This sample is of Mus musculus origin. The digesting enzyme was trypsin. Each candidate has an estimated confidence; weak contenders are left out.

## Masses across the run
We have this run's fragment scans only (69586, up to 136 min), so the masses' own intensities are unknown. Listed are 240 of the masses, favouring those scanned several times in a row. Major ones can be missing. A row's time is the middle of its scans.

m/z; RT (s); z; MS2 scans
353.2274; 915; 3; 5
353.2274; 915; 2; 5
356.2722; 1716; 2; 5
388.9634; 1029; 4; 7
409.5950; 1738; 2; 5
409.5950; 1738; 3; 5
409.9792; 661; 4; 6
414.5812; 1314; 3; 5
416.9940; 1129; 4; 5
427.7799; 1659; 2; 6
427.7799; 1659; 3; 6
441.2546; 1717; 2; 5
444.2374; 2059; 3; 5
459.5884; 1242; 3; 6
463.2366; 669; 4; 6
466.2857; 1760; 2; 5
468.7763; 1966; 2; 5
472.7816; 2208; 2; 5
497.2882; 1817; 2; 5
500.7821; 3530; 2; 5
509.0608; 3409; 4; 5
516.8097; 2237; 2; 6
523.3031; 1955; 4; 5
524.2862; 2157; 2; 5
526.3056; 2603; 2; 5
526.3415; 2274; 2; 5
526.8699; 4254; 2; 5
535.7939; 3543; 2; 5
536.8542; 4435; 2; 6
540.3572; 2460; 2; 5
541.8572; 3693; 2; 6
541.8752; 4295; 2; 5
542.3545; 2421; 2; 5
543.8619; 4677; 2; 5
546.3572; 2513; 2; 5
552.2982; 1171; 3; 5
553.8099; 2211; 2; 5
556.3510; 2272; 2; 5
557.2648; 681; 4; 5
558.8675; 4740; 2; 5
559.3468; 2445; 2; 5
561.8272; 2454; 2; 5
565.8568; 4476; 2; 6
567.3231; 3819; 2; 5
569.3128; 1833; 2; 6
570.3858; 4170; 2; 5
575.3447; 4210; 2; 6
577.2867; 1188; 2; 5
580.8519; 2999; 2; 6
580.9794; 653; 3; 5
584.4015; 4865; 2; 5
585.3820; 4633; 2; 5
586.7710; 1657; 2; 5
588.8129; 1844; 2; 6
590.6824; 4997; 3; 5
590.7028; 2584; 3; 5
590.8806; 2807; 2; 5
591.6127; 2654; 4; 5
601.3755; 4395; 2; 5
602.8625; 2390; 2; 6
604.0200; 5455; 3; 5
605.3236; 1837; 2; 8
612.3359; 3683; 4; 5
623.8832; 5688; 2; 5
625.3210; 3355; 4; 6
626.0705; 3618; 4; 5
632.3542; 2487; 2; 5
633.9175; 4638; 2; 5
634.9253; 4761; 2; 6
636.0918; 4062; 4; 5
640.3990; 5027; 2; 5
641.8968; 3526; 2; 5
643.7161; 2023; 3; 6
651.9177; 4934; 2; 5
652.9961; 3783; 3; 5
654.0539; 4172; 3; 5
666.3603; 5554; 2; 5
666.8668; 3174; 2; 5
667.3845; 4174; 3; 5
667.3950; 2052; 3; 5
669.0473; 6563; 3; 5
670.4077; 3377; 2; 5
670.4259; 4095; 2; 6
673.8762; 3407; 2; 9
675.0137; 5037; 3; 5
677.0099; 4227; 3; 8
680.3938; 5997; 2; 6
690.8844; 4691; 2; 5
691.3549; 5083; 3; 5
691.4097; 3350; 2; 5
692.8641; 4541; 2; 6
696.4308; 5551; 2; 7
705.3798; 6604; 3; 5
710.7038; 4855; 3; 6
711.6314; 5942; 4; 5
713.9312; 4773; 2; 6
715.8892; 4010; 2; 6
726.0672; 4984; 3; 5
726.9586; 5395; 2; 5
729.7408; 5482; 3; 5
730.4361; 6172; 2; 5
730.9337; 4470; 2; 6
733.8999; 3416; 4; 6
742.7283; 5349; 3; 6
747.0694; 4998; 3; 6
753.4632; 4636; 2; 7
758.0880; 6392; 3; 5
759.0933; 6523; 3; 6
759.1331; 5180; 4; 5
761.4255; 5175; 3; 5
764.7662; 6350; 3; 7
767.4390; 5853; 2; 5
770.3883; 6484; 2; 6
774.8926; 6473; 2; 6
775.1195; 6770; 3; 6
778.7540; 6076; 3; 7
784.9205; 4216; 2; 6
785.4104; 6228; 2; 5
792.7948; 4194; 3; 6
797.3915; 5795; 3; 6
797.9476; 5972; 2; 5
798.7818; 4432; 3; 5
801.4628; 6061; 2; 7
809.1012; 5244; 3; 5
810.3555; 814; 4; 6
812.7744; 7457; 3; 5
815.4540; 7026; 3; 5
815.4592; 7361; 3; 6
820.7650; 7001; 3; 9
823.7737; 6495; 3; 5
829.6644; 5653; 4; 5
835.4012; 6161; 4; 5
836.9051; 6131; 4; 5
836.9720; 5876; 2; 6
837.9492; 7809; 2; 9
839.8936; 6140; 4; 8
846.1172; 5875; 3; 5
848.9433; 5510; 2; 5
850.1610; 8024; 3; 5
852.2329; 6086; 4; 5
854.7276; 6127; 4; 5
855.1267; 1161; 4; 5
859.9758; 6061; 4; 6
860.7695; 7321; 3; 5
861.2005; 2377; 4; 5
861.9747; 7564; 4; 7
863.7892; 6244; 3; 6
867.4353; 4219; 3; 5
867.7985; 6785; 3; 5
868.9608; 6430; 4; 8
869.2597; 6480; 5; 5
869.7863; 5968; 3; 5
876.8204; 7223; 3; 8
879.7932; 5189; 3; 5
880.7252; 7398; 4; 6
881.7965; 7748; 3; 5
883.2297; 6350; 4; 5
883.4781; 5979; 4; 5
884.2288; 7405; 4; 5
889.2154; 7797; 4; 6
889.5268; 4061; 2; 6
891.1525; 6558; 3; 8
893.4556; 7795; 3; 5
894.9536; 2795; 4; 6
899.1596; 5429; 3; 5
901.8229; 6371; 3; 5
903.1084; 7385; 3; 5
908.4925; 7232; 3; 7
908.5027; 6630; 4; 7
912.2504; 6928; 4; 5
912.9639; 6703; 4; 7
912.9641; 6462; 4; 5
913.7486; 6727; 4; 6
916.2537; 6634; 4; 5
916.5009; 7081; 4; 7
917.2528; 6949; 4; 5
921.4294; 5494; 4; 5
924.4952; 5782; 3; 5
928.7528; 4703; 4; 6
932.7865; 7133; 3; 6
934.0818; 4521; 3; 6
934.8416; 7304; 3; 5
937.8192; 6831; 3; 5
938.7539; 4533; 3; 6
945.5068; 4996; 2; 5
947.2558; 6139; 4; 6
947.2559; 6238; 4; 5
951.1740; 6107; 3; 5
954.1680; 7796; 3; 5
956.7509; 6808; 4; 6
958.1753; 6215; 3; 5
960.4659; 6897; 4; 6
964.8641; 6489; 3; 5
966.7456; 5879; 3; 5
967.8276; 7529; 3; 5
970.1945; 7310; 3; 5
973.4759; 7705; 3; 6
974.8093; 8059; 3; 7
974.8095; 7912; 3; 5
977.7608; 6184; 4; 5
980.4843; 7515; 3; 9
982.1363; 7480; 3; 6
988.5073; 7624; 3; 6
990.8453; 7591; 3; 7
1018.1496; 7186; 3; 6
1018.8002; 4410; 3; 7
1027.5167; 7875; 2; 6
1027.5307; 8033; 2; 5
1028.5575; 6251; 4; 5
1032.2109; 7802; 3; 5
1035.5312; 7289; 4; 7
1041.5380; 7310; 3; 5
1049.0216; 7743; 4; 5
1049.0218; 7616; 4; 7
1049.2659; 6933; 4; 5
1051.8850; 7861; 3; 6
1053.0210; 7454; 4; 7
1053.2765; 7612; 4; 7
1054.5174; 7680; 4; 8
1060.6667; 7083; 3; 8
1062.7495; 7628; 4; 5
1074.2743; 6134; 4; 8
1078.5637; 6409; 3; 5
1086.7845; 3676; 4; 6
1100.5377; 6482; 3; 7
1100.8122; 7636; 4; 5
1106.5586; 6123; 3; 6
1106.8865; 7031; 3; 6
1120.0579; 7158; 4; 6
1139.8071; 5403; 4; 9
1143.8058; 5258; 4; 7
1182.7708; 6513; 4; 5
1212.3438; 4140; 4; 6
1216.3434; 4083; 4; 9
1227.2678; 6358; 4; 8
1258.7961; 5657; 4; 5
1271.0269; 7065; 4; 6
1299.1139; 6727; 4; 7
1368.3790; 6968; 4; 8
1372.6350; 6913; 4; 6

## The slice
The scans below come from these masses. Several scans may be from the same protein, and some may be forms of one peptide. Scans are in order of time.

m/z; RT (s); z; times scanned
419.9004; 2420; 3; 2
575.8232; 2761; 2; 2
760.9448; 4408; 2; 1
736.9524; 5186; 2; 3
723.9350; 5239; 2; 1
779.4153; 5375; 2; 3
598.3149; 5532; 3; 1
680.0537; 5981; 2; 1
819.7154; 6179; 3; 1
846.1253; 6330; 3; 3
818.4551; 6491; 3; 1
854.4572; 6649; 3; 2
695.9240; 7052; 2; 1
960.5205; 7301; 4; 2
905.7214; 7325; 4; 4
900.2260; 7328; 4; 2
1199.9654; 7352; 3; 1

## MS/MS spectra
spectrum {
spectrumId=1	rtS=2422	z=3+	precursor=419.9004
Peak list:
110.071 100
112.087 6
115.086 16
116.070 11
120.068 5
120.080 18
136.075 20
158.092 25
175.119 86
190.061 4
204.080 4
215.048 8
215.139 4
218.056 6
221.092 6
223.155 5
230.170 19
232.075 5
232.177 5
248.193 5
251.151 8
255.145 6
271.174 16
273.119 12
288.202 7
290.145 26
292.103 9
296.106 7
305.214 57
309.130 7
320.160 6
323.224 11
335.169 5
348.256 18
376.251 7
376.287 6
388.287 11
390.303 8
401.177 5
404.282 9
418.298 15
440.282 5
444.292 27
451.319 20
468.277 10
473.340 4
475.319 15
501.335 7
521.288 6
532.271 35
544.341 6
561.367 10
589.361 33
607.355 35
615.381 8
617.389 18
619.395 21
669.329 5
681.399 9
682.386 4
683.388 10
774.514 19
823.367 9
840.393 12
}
Suggested sequence: (tmtpro)-LGNHLEDR (0.99)
Fragment assignments: 175.12 y1, 290.15 y2, 532.27 y4, 669.33 y5, 335.17 y5^2+, 840.39 y7, 418.30 b1, 475.32 b2, 589.36 b3, 158.09 y1-17, 273.12 y2-17, 401.18 y3-18, 823.37 y7-17, 390.30 a1, 561.37 a3, 223.16 internal HL-28, 251.15 internal HL, 309.13 internal GNH, 110.07 imm. H, 112.09 imm. R-17, 305.21 intact tag

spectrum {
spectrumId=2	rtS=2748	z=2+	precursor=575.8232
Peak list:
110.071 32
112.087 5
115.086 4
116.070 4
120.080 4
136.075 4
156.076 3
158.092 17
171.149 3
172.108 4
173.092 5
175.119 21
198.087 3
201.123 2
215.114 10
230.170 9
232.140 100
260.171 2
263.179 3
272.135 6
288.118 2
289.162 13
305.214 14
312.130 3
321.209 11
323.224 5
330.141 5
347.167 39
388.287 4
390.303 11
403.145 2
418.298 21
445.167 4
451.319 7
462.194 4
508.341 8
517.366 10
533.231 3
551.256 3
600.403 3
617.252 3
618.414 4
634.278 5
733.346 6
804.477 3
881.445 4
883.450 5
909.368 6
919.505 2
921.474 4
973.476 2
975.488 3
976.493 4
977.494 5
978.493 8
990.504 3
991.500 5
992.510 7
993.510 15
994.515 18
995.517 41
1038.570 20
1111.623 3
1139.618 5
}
Suggested sequence: (tmtpro)-IVTADDGR (0.99)
Fragment assignments: 175.12 y1, 232.14 y2, 347.17 y3, 462.19 y4, 533.23 y5, 634.28 y6, 733.35 y7, 418.30 b1, 517.37 b2, 618.41 b3, 804.48 b5, 919.51 b6, 158.09 y1-17, 215.11 y2-17, 330.14 y3-17, 445.17 y4-17, 617.25 y6-17, 600.40 b3-18, 390.30 a1, 173.09 internal TA, 201.12 internal VT, 288.12 internal TAD, 403.15 internal TADD, 112.09 imm. R-17, 305.21 intact tag

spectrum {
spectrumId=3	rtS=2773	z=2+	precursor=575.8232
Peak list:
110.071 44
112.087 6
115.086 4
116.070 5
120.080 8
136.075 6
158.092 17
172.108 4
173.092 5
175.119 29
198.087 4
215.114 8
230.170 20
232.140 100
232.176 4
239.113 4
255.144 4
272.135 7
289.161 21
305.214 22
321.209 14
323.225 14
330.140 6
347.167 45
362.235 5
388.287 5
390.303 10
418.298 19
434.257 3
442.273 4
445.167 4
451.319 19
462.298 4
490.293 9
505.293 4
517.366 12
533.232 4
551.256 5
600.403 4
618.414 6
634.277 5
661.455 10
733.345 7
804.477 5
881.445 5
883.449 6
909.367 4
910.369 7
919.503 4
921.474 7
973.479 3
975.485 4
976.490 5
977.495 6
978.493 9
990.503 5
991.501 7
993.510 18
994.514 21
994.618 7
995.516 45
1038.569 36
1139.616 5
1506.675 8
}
The same precursor as scan 2 and at about the same time. The peaks in common include that scan's b5, b6, y1, y2, y3, y5, y6 and y7.
Suggested sequence: (tmtpro)-IVTADDGR (0.99)
Fragment assignments: 175.12 y1, 232.14 y2, 347.17 y3, 533.23 y5, 634.28 y6, 733.35 y7, 418.30 b1, 517.37 b2, 618.41 b3, 804.48 b5, 919.50 b6, 158.09 y1-17, 215.11 y2-17, 330.14 y3-17, 445.17 y4-17, 600.40 b3-18, 390.30 a1, 112.09 imm. R-17, 305.21 intact tag

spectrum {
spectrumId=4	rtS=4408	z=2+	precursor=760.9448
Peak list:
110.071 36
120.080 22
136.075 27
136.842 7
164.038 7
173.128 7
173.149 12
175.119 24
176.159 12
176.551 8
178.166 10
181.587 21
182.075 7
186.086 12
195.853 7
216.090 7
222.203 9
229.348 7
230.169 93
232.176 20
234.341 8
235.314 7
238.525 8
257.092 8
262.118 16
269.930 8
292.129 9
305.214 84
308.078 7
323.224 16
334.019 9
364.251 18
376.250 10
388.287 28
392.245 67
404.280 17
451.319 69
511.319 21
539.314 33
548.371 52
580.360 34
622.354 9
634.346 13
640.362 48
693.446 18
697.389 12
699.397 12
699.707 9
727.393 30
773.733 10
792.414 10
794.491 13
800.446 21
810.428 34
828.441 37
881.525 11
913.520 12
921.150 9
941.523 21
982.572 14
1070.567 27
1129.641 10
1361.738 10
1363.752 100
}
Suggested sequence: (tmtpro)-SFTSTLEK(tmtpro) (0.99)
Fragment assignments: 451.32 y1, 580.36 y2, 693.45 y3, 794.49 y4, 881.53 y5, 982.57 y6, 1129.64 y7, 392.25 b1, 539.31 b2, 640.36 b3, 727.39 b4, 828.44 b5, 941.52 b6, 1070.57 b7, 622.35 b3-18, 810.43 b5-18, 364.25 a1, 511.32 a2, 699.40 a4, 800.45 a5, 120.08 imm. F, 305.21 intact tag

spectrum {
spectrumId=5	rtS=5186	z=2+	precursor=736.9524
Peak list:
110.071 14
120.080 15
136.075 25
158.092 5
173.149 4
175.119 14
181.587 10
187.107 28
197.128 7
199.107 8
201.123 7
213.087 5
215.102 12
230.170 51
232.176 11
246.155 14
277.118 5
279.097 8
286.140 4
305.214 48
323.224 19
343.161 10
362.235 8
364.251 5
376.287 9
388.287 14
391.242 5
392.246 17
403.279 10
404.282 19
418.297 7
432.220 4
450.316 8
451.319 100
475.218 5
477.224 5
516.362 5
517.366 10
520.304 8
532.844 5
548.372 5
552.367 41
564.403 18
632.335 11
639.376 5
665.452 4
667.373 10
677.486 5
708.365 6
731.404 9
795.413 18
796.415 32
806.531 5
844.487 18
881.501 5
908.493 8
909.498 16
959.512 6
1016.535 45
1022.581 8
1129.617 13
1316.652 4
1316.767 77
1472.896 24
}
Suggested sequence: (tmtpro)-SQFEILK(tmtpro) (0.70); alternatively (tmtpro)-SQFELLK(tmtpro) (0.30)
The sequence fits with Ile and with Leu.
Fragment assignments (first sequence): 451.32 y1, 564.40 y2, 677.49 y3, 806.53 y4, 392.25 b1, 520.30 b2, 667.37 b3, 796.42 b4, 909.50 b5, 1022.58 b6, 364.25 a1, 639.38 a3, 881.50 a5, 1472.90 precursor, 120.08 imm. F, 305.21 intact tag

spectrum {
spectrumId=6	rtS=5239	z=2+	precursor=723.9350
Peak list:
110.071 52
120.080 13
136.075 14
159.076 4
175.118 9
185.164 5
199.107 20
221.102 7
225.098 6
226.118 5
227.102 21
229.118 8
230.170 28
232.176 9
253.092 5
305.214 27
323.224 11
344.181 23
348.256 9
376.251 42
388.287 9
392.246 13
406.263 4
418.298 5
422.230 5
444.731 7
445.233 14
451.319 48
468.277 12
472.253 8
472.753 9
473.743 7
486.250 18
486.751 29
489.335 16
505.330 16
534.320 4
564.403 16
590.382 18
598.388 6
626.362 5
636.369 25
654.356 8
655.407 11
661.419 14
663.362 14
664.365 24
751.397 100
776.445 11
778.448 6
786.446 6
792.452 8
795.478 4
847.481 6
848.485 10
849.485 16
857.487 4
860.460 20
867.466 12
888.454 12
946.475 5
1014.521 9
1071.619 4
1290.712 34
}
Suggested sequence: (tmtpro)-AITAMGFK(tmtpro) (0.99)
Fragment assignments: 451.32 y1, 598.39 y2, 655.41 y3, 786.45 y4, 857.49 y5, 1071.62 y7, 376.25 b1, 489.34 b2, 590.38 b3, 661.42 b4, 792.45 b5, 849.49 b6, 348.26 a1, 120.08 imm. F, 305.21 intact tag
Likely co-fragmented peptide: (tmtpro)-ASAELALGENNEVLK(tmtpro) (3+), giving 534.32 b3, 564.40 y2, 663.36 b4, 776.45 b5, 847.48 b6

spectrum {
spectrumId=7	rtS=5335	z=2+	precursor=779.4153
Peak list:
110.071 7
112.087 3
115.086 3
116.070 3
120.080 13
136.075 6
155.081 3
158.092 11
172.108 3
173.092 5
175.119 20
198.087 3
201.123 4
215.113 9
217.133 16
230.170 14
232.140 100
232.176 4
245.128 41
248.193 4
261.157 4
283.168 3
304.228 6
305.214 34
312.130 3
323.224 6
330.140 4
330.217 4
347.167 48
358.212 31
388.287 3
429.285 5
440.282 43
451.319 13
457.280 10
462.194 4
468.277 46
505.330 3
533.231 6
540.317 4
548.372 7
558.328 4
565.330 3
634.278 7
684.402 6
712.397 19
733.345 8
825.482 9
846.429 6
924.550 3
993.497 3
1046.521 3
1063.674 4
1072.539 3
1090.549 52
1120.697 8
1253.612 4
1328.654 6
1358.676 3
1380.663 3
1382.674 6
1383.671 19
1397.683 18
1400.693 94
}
Compared with scan 2, this peptide measures about 407.18 Da heavier. Shared peaks include that scan's y1, y2, y3, y4, y5, y6 and y7. Shifted by that mass: scan 2's b1 to 825.48 (b4 here), b2 to 924.55 (b5 here).
Suggested sequence: (tmtpro)-YPFIVTADDGR (0.99)
Fragment assignments: 175.12 y1, 232.14 y2, 347.17 y3, 462.19 y4, 533.23 y5, 634.28 y6, 733.35 y7, 846.43 y8, 993.50 y9, 1090.55 y10, 468.28 b1, 565.33 b2, 712.40 b3, 825.48 b4, 924.55 b5, 158.09 y1-17, 215.11 y2-17, 330.14 y3-17, 1072.54 y10-18, 440.28 a1, 684.40 a3, 155.08 internal TA-18, 173.09 internal TA, 201.12 internal VT, 217.13 internal PF-28, 245.13 internal PF, 261.16 internal FI, 358.21 internal PFI, 457.28 internal PFIV, 558.33 internal PFIVT, 112.09 imm. R-17, 120.08 imm. F, 136.08 imm. Y, 305.21 intact tag

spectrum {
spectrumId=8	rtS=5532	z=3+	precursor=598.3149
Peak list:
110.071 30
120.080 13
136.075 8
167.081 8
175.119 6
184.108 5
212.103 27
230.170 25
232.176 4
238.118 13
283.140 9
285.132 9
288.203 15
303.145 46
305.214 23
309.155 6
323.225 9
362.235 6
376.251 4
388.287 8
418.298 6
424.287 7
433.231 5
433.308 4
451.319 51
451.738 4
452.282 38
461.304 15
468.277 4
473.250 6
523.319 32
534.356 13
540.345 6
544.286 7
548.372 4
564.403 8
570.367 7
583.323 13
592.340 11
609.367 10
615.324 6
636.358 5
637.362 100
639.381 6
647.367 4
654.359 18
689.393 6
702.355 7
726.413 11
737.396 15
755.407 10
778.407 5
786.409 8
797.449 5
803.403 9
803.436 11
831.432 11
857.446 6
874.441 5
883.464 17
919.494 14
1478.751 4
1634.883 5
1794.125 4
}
Suggested sequence: unassigned
Seems to contain ions of: (tmtpro)-FMATQIASGMK(tmtpro) (3+), giving 451.32 y1, 583.32 b2, 639.38 y3, 654.36 b3, 726.41 y4, 755.41 b4, 797.45 y5, 883.46 b5

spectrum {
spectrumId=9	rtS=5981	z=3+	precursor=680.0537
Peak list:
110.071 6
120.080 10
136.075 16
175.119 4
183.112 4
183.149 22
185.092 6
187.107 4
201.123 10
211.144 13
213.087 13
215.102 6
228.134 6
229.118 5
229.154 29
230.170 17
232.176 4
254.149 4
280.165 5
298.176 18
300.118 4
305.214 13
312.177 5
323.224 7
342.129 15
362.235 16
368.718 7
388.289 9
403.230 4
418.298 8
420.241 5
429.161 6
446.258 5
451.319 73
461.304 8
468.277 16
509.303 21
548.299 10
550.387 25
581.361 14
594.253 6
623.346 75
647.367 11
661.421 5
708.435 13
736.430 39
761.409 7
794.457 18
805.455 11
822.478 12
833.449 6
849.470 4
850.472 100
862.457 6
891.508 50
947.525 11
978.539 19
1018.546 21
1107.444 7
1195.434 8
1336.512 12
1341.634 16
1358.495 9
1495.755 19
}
Suggested sequence: (tmtpro)-GFNLNPLSPDEVK(tmtpro) (0.99)
Fragment assignments: 451.32 y1, 550.39 y2, 794.46 y4, 891.51 y5, 446.26 y5^2+, 978.54 y6, 362.24 b1, 509.30 b2, 623.35 b3, 736.43 b4, 850.47 b5, 947.53 b6, 661.42 y3-18, 833.45 b5-17, 708.44 a4, 822.48 a5, 183.11 internal LS-18, 183.15 internal PL-28, 185.09 internal SP, 201.12 internal LS, 211.14 internal PL, 213.09 internal PD, 228.13 internal NL, 229.12 internal EV, 280.17 internal PLS-18, 298.18 internal PLS, 300.12 internal SPD, 342.13 internal PDE, 429.16 internal SPDE, 120.08 imm. F, 305.21 intact tag
Likely co-fragmented peptide: (tmtpro)-DQVNTVGIPI (2+), giving 229.15 y2, 548.30 b2, 647.37 b3, 761.41 b4, 862.46 b5, 1018.55 b7

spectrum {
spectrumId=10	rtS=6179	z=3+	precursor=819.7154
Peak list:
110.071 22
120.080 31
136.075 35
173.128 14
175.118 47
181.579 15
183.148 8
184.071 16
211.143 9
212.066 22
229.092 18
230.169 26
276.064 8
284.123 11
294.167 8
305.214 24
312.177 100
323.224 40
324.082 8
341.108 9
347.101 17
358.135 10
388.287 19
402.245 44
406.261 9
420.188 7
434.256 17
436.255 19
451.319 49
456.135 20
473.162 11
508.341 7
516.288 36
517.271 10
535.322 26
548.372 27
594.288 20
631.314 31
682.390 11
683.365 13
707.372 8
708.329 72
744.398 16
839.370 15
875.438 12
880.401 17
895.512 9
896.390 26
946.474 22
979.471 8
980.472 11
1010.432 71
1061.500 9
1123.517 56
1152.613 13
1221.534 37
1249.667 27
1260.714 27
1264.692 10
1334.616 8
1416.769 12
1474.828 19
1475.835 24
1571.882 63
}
Suggested sequence: (tmtpro)-EC(cam)NMGNLIC(cam)DAMINN(deam)NLR (0.55); alternatively (tmtpro)-EC(cam)NMGNLIC(cam)DAMIN(deam)NNLR (0.45)
The peaks do not settle the modification site.
Fragment assignments (first sequence): 175.12 y1, 402.25 y3, 517.27 y4, 631.31 y5, 744.40 y6, 875.44 y7, 946.47 y8, 1061.50 y9, 1221.53 y10, 1334.62 y11, 434.26 b1, 594.29 b2, 708.33 b3, 839.37 b4, 896.39 b5, 1010.43 b6, 1123.52 b7, 406.26 a1, 347.10 internal C(cam)DA, 305.21 intact tag

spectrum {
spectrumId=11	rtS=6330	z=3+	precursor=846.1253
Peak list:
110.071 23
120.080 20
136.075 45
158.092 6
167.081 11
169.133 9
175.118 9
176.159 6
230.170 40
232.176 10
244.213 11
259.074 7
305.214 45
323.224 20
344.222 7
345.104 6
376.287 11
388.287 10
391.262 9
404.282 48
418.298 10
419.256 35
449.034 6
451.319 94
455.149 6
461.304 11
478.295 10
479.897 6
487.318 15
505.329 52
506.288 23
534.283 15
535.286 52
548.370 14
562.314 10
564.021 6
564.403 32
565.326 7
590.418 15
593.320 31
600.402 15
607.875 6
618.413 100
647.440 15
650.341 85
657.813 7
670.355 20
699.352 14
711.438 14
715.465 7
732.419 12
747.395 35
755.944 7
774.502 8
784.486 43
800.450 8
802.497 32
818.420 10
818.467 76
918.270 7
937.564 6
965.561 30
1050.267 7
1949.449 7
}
Suggested sequence: (tmtpro)-VTLPSYLAN(deam)GGDGFQM(ox)IK(tmtpro) (0.90)
Fragment assignments: 451.32 y1, 564.40 y2, 711.44 y3, 404.28 b1, 505.33 b2, 618.41 b3, 715.47 b4, 802.50 b5, 965.56 b6, 647.44 y3-64, 487.32 b2-18, 600.40 b3-18, 784.49 b5-18, 376.29 a1, 590.42 a3, 774.50 a5, 937.56 a6, 345.10 internal N(deam)GGD, 120.08 imm. F, 136.08 imm. Y, 305.21 intact tag

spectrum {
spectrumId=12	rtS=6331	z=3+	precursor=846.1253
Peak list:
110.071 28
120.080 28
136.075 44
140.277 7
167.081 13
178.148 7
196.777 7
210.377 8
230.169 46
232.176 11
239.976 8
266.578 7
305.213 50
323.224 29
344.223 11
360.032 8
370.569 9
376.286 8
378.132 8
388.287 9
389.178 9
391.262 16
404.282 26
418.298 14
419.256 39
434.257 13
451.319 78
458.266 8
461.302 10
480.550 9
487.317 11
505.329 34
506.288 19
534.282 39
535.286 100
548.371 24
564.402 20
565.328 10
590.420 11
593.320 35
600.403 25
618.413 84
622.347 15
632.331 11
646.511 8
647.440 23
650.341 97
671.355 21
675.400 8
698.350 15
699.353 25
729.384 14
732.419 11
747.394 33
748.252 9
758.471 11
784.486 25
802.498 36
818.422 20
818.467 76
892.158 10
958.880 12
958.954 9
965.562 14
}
Same precursor as scan 11 and at about the same time. Shared peaks include scan 11's b1, b2, b3, b5, b6, y1 and y2.
Suggested sequence: (tmtpro)-VTLPSYLAN(deam)GGDGFQM(ox)IK(tmtpro) (0.80)
Fragment assignments: 451.32 y1, 564.40 y2, 404.28 b1, 505.33 b2, 618.41 b3, 802.50 b5, 965.56 b6, 647.44 y3-64, 487.32 b2-18, 600.40 b3-18, 784.49 b5-18, 376.29 a1, 590.42 a3, 120.08 imm. F, 136.08 imm. Y, 305.21 intact tag

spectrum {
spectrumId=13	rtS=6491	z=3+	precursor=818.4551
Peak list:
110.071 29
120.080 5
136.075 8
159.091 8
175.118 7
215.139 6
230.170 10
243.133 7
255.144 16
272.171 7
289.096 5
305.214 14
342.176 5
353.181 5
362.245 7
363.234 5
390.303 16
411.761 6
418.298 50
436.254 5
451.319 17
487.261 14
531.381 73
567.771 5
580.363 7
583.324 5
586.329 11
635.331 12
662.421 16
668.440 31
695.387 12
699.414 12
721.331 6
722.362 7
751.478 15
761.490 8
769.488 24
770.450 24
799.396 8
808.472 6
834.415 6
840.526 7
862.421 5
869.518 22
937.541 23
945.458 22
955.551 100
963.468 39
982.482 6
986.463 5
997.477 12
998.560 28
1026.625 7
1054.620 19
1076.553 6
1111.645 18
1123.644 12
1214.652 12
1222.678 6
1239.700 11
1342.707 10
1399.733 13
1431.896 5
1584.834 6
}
Suggested sequence: (tmtpro)-LLHTADVC(cam)QLEVALVGASPR (0.99)
Fragment assignments: 175.12 y1, 272.17 y2, 487.26 y5, 586.33 y6, 699.41 y7, 770.45 y8, 869.52 y9, 998.56 y10, 1111.65 y11, 1239.70 y12, 1399.73 y13, 418.30 b1, 531.38 b2, 668.44 b3, 769.49 b4, 840.53 b5, 955.55 b6, 1054.62 b7, 1214.65 b8, 1342.71 b9, 1584.83 b11, 255.14 y2-17, 342.18 y3-17, 1222.68 y12-17, 834.42 y16-17^2+, 751.48 b4-18, 411.76 b5-18^2+, 937.54 b6-18, 390.30 a1, 1026.63 a7, 215.14 internal LE-28, 243.13 internal LE, 289.10 internal C(cam)Q, 110.07 imm. H, 305.21 intact tag

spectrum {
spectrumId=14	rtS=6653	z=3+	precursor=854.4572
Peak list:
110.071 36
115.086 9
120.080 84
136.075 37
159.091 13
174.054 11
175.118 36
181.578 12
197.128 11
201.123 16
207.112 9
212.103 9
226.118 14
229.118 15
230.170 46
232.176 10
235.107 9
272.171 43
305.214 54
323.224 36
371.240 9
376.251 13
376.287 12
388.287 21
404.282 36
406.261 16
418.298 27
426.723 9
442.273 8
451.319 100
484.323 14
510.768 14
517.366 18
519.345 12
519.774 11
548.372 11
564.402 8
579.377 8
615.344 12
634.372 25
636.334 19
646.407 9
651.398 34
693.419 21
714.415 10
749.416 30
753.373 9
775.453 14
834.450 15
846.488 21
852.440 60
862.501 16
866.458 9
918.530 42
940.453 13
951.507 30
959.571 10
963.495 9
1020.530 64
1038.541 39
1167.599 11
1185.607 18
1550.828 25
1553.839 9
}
Suggested sequence: (tmtpro)-TIDW(diox)VSFVEVMPQNQK(tmtpro) (0.90)
Fragment assignments: 451.32 y1, 579.38 y2, 693.42 y3, 918.53 y5, 406.26 b1, 519.35 b2, 634.37 b3, 852.44 b4, 951.51 b5, 1038.54 b6, 1185.61 b7, 1020.53 b6-18, 1167.60 b7-18, 120.08 imm. F, 159.09 imm. W, 305.21 intact tag

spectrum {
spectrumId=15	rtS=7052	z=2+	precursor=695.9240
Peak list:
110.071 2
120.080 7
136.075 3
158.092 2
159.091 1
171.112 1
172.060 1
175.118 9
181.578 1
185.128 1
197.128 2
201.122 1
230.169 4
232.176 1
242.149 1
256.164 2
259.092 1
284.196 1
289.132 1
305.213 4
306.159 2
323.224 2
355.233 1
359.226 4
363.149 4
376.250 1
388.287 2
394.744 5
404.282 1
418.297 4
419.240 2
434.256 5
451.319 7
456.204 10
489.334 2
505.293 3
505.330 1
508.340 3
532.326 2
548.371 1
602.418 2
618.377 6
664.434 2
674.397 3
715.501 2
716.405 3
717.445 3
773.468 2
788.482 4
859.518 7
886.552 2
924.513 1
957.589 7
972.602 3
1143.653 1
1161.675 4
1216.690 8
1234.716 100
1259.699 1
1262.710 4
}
Suggested sequence: (tmtpro)-EAIVAALLMR (0.99)
Fragment assignments: 175.12 y1, 306.16 y2, 419.24 y3, 532.33 y4, 674.40 y6, 773.47 y7, 886.55 y8, 957.59 y9, 434.26 b1, 505.29 b2, 618.38 b3, 717.45 b4, 788.48 b5, 859.52 b6, 972.60 b7, 158.09 y1-17, 289.13 y2-17, 242.15 internal VAA, 256.16 internal AAL, 284.20 internal AIV, 355.23 internal AIVA, 305.21 intact tag

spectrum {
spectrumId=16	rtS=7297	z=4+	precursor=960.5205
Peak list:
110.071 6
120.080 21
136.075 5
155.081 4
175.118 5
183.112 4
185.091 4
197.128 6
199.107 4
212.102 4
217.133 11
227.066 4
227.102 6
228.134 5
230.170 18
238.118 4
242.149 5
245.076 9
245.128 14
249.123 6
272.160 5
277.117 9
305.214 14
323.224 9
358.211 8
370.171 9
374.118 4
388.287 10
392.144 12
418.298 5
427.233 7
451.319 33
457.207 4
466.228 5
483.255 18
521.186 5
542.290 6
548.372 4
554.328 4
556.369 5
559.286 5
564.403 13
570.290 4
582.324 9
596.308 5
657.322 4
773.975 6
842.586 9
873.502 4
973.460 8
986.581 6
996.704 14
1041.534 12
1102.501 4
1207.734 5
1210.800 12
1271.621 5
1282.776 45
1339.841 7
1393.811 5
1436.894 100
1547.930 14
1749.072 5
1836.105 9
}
Suggested sequence: ETPFLSNPGTNLVFEDEISALQPEVDK(tmtpro)LK(tmtpro) (0.90)
Fragment assignments: 451.32 y1, 564.40 y2, 996.70 y3, 556.37 y4^2+, 1210.80 y5, 1339.84 y6, 1436.89 y7, 1749.07 y10, 1836.11 y11, 1271.62 b12, 1547.93 y8-17, 773.98 y8-18^2+, 457.21 b4-18, 570.29 b5-18, 657.32 b6-18, 155.08 internal PG, 199.11 internal TP, 212.10 internal NP, 217.13 internal PF-28, 227.07 internal ED-18, 227.10 internal PE, 228.13 internal NL, 242.15 internal LQ, 245.08 internal ED, 245.13 internal PF, 249.12 internal FE-28, 272.16 internal ISA, 277.12 internal FE, 358.21 internal PFL, 370.17 internal NPGT, 374.12 internal EDE, 392.14 internal FED, 483.26 internal PGTNL, 521.19 internal FEDE, 559.29 internal PFLSN, 582.32 internal PGTNLV, 873.50 internal PEVDK(tmtpro), 986.58 internal PEVDK(tmtpro)L, 120.08 imm. F, 305.21 intact tag

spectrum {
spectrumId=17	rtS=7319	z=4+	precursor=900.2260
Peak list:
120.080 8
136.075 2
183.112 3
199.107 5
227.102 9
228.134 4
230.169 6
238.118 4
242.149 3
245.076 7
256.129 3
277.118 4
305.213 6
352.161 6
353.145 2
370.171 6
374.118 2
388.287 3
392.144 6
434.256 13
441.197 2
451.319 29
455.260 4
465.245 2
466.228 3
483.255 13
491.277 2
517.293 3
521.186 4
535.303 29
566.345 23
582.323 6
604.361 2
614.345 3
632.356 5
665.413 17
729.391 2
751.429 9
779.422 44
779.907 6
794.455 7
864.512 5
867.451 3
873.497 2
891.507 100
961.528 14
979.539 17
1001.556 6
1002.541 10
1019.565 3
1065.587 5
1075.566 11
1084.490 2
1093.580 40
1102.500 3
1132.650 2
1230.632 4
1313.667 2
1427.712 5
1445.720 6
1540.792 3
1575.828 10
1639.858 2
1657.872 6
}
Suggested sequence: (tmtpro)-ETPFLSNPGTNLVFEDEISALQPEVDK(tmtpro) (0.99)
Fragment assignments: 451.32 y1, 566.35 y2, 665.41 y3, 794.46 y4, 891.51 y5, 1019.57 y6, 1132.65 y7, 434.26 b1, 535.30 b2, 632.36 b3, 779.42 b4, 979.54 b6, 1093.58 b7, 1575.83 b12, 873.50 y5-18, 1001.56 y6-18, 1002.54 y6-17, 517.29 b2-18, 614.35 b3-18, 961.53 b6-18, 1075.57 b7-18, 1230.63 b9-17, 1445.72 b11-17, 1657.87 b13-17, 604.36 a3, 751.43 a4, 1065.59 a7, 199.11 internal TP, 227.10 internal PE, 228.13 internal NL, 238.12 internal PGT-18, 242.15 internal LQ, 245.08 internal ED, 256.13 internal PGT, 277.12 internal FE, 370.17 internal NPGT, 374.12 internal EDE, 392.14 internal FED, 441.20 internal PEVD, 483.26 internal PGTNL, 521.19 internal FEDE, 582.32 internal PGTNLV, 120.08 imm. F, 305.21 intact tag

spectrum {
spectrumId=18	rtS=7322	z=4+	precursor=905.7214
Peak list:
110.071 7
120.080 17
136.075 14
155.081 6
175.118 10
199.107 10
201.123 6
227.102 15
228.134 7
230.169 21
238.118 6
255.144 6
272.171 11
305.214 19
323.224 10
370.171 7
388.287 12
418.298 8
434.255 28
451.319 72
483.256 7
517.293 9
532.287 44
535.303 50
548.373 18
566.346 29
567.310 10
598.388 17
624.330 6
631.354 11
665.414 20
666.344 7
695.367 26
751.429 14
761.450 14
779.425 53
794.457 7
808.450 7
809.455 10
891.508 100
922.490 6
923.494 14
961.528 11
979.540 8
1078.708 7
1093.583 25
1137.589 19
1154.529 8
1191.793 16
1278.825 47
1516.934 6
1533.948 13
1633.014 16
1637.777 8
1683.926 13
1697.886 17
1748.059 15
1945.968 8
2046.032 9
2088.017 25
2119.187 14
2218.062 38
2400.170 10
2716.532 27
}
Suggested sequence: (tmtpro)-ETPFLSNPGTNLVFEDEISALQPEVDK(tmtpro) with a sodium ion in place of a proton (+21.982 Da); the site is not settled (0.40)
Fragment assignments: 451.32 y1, 566.35 y2, 665.41 y3, 794.46 y4, 891.51 y5, 1945.97 y14, 434.26 b1, 535.30 b2, 779.43 b4, 979.54 b6, 1093.58 b7, 2088.02 b16, 517.29 b2-18, 961.53 b6-18, 2400.17 b19-17, 751.43 a4, 155.08 internal PG, 199.11 internal TP, 201.12 internal LS, 227.10 internal PE, 228.13 internal NL, 370.17 internal NPGT, 483.26 internal PGTNL, 120.08 imm. F, 305.21 intact tag

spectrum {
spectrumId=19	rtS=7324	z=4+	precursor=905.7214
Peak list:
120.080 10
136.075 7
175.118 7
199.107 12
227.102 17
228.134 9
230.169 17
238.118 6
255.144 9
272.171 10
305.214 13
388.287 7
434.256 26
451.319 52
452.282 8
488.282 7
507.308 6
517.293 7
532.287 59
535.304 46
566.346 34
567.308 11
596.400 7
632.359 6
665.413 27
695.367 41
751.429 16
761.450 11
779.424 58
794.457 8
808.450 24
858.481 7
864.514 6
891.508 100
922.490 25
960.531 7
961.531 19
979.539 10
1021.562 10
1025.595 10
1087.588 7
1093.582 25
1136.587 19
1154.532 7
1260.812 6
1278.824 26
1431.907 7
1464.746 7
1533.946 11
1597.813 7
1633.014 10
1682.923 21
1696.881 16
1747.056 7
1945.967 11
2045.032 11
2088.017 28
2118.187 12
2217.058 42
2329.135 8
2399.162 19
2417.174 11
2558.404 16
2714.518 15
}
Against scan 17, this peptide measures about 21.98 Da heavier. Recurring here: that scan's b4, b6, b7, y1, y2, y3, y4 and y5.
Suggested sequence: (tmtpro)-ETPFLSNPGTNLVFEDEISALQPEVDK(tmtpro) with a sodium ion in place of a proton (+21.982 Da); the site is not settled (0.90)
Fragment assignments: 451.32 y1, 566.35 y2, 665.41 y3, 794.46 y4, 891.51 y5, 1945.97 y14, 2045.03 y15, 1136.59 y17^2+, 434.26 b1, 535.30 b2, 632.36 b3, 779.42 b4, 979.54 b6, 1093.58 b7, 2088.02 b16, 2217.06 b17, 2417.17 b19, 517.29 b2-18, 961.53 b6-18, 2399.16 b19-18, 507.31 a2, 751.43 a4, 199.11 internal TP, 227.10 internal PE, 228.13 internal NL, 120.08 imm. F, 305.21 intact tag

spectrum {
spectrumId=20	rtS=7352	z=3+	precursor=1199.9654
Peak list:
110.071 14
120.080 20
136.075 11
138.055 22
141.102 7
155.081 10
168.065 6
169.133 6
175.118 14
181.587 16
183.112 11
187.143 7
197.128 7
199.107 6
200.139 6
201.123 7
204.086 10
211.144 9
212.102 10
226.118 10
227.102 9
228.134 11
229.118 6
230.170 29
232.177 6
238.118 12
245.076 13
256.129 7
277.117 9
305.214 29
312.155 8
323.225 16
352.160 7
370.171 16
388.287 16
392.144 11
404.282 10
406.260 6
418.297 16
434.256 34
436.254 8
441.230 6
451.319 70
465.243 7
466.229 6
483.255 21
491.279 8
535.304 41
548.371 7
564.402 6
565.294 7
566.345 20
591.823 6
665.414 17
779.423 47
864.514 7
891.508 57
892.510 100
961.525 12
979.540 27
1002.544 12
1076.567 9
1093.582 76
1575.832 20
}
Same neutral mass as scan 17, in a different charge state. Recurring here: scan 17's b4, b6, b7, b12, y1, y2, y3 and y5.
Suggested sequence: (tmtpro)-ETPFLSNPGTNLVFEDEISALQPEVDK(tmtpro) (0.90)
Fragment assignments: 451.32 y1, 566.35 y2, 665.41 y3, 891.51 y5, 434.26 b1, 535.30 b2, 779.42 b4, 892.51 b5, 979.54 b6, 1093.58 b7, 1575.83 b12, 1002.54 y6-17, 961.53 b6-18, 406.26 a1, 864.51 a5, 155.08 internal PG, 183.11 internal LS-18, 199.11 internal TP, 200.14 internal NL-28, 201.12 internal LS, 212.10 internal NP, 226.12 internal QP, 227.10 internal PE, 228.13 internal NL, 229.12 internal EV, 238.12 internal PGT-18, 245.08 internal ED, 256.13 internal PGT, 277.12 internal FE, 370.17 internal NPGT, 392.14 internal FED, 483.26 internal PGTNL, 120.08 imm. F, 305.21 intact tag

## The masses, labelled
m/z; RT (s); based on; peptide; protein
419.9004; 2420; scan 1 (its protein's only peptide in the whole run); (tmtpro)-LGNHLEDR; Crebbp (rests on one peptide)
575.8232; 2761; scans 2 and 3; (tmtpro)-IVTADDGR; Nt5e
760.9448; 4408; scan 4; (tmtpro)-SFTSTLEK(tmtpro); Kiaa2013
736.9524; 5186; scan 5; (tmtpro)-SQFEILK(tmtpro) (I or L uncertain); Ddx27 (or a close relative)
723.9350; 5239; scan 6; (tmtpro)-AITAMGFK(tmtpro); Ddx27
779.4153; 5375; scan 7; (tmtpro)-YPFIVTADDGR; Nt5e
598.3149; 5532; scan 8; no label; -
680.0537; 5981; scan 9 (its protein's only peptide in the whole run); (tmtpro)-GFNLNPLSPDEVK(tmtpro); Pdrg1 (rests on one peptide)
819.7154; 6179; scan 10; (tmtpro)-EC(cam)NMGNLIC(cam)DAMINN(deam)NLR (site uncertain); Nt5e
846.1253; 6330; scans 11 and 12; (tmtpro)-VTLPSYLAN(deam)GGDGFQM(ox)IK(tmtpro); Nt5e
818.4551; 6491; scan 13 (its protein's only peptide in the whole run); (tmtpro)-LLHTADVC(cam)QLEVALVGASPR; Glmp (rests on one peptide)
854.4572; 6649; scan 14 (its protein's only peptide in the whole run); (tmtpro)-TIDW(diox)VSFVEVMPQNQK(tmtpro); Atp5pd (rests on one peptide)
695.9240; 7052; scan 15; (tmtpro)-EAIVAALLMR; Ddx27
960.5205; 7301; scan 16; ETPFLSNPGTNLVFEDEISALQPEVDK(tmtpro)LK(tmtpro); Nt5e
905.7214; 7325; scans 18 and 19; (tmtpro)-ETPFLSNPGTNLVFEDEISALQPEVDK(tmtpro) plus a sodium ion in place of a proton (+21.982 Da), site not determined; Nt5e
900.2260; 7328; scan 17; (tmtpro)-ETPFLSNPGTNLVFEDEISALQPEVDK(tmtpro); Nt5e
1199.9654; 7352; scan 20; (tmtpro)-ETPFLSNPGTNLVFEDEISALQPEVDK(tmtpro); Nt5e

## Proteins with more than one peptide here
- Scans 2, 3, 7, 10, 11, 16, 17, 19 and 20: 6 peptides of 5'-nucleotidase (Nt5e, Q61503). These scans cover residues 182-210, 265-275, 359-376 and 497-514 of its 576 residues. Scans 12 and 18 may belong here too.
- Scans 5, 6 and 15: 3 peptides of Probable ATP-dependent RNA helicase DDX27 (Ddx27, Q921N6). These scans cover residues 198-205, 417-426 and 666-672 of its 760 residues. 1 of the peptides could also come from a close relative.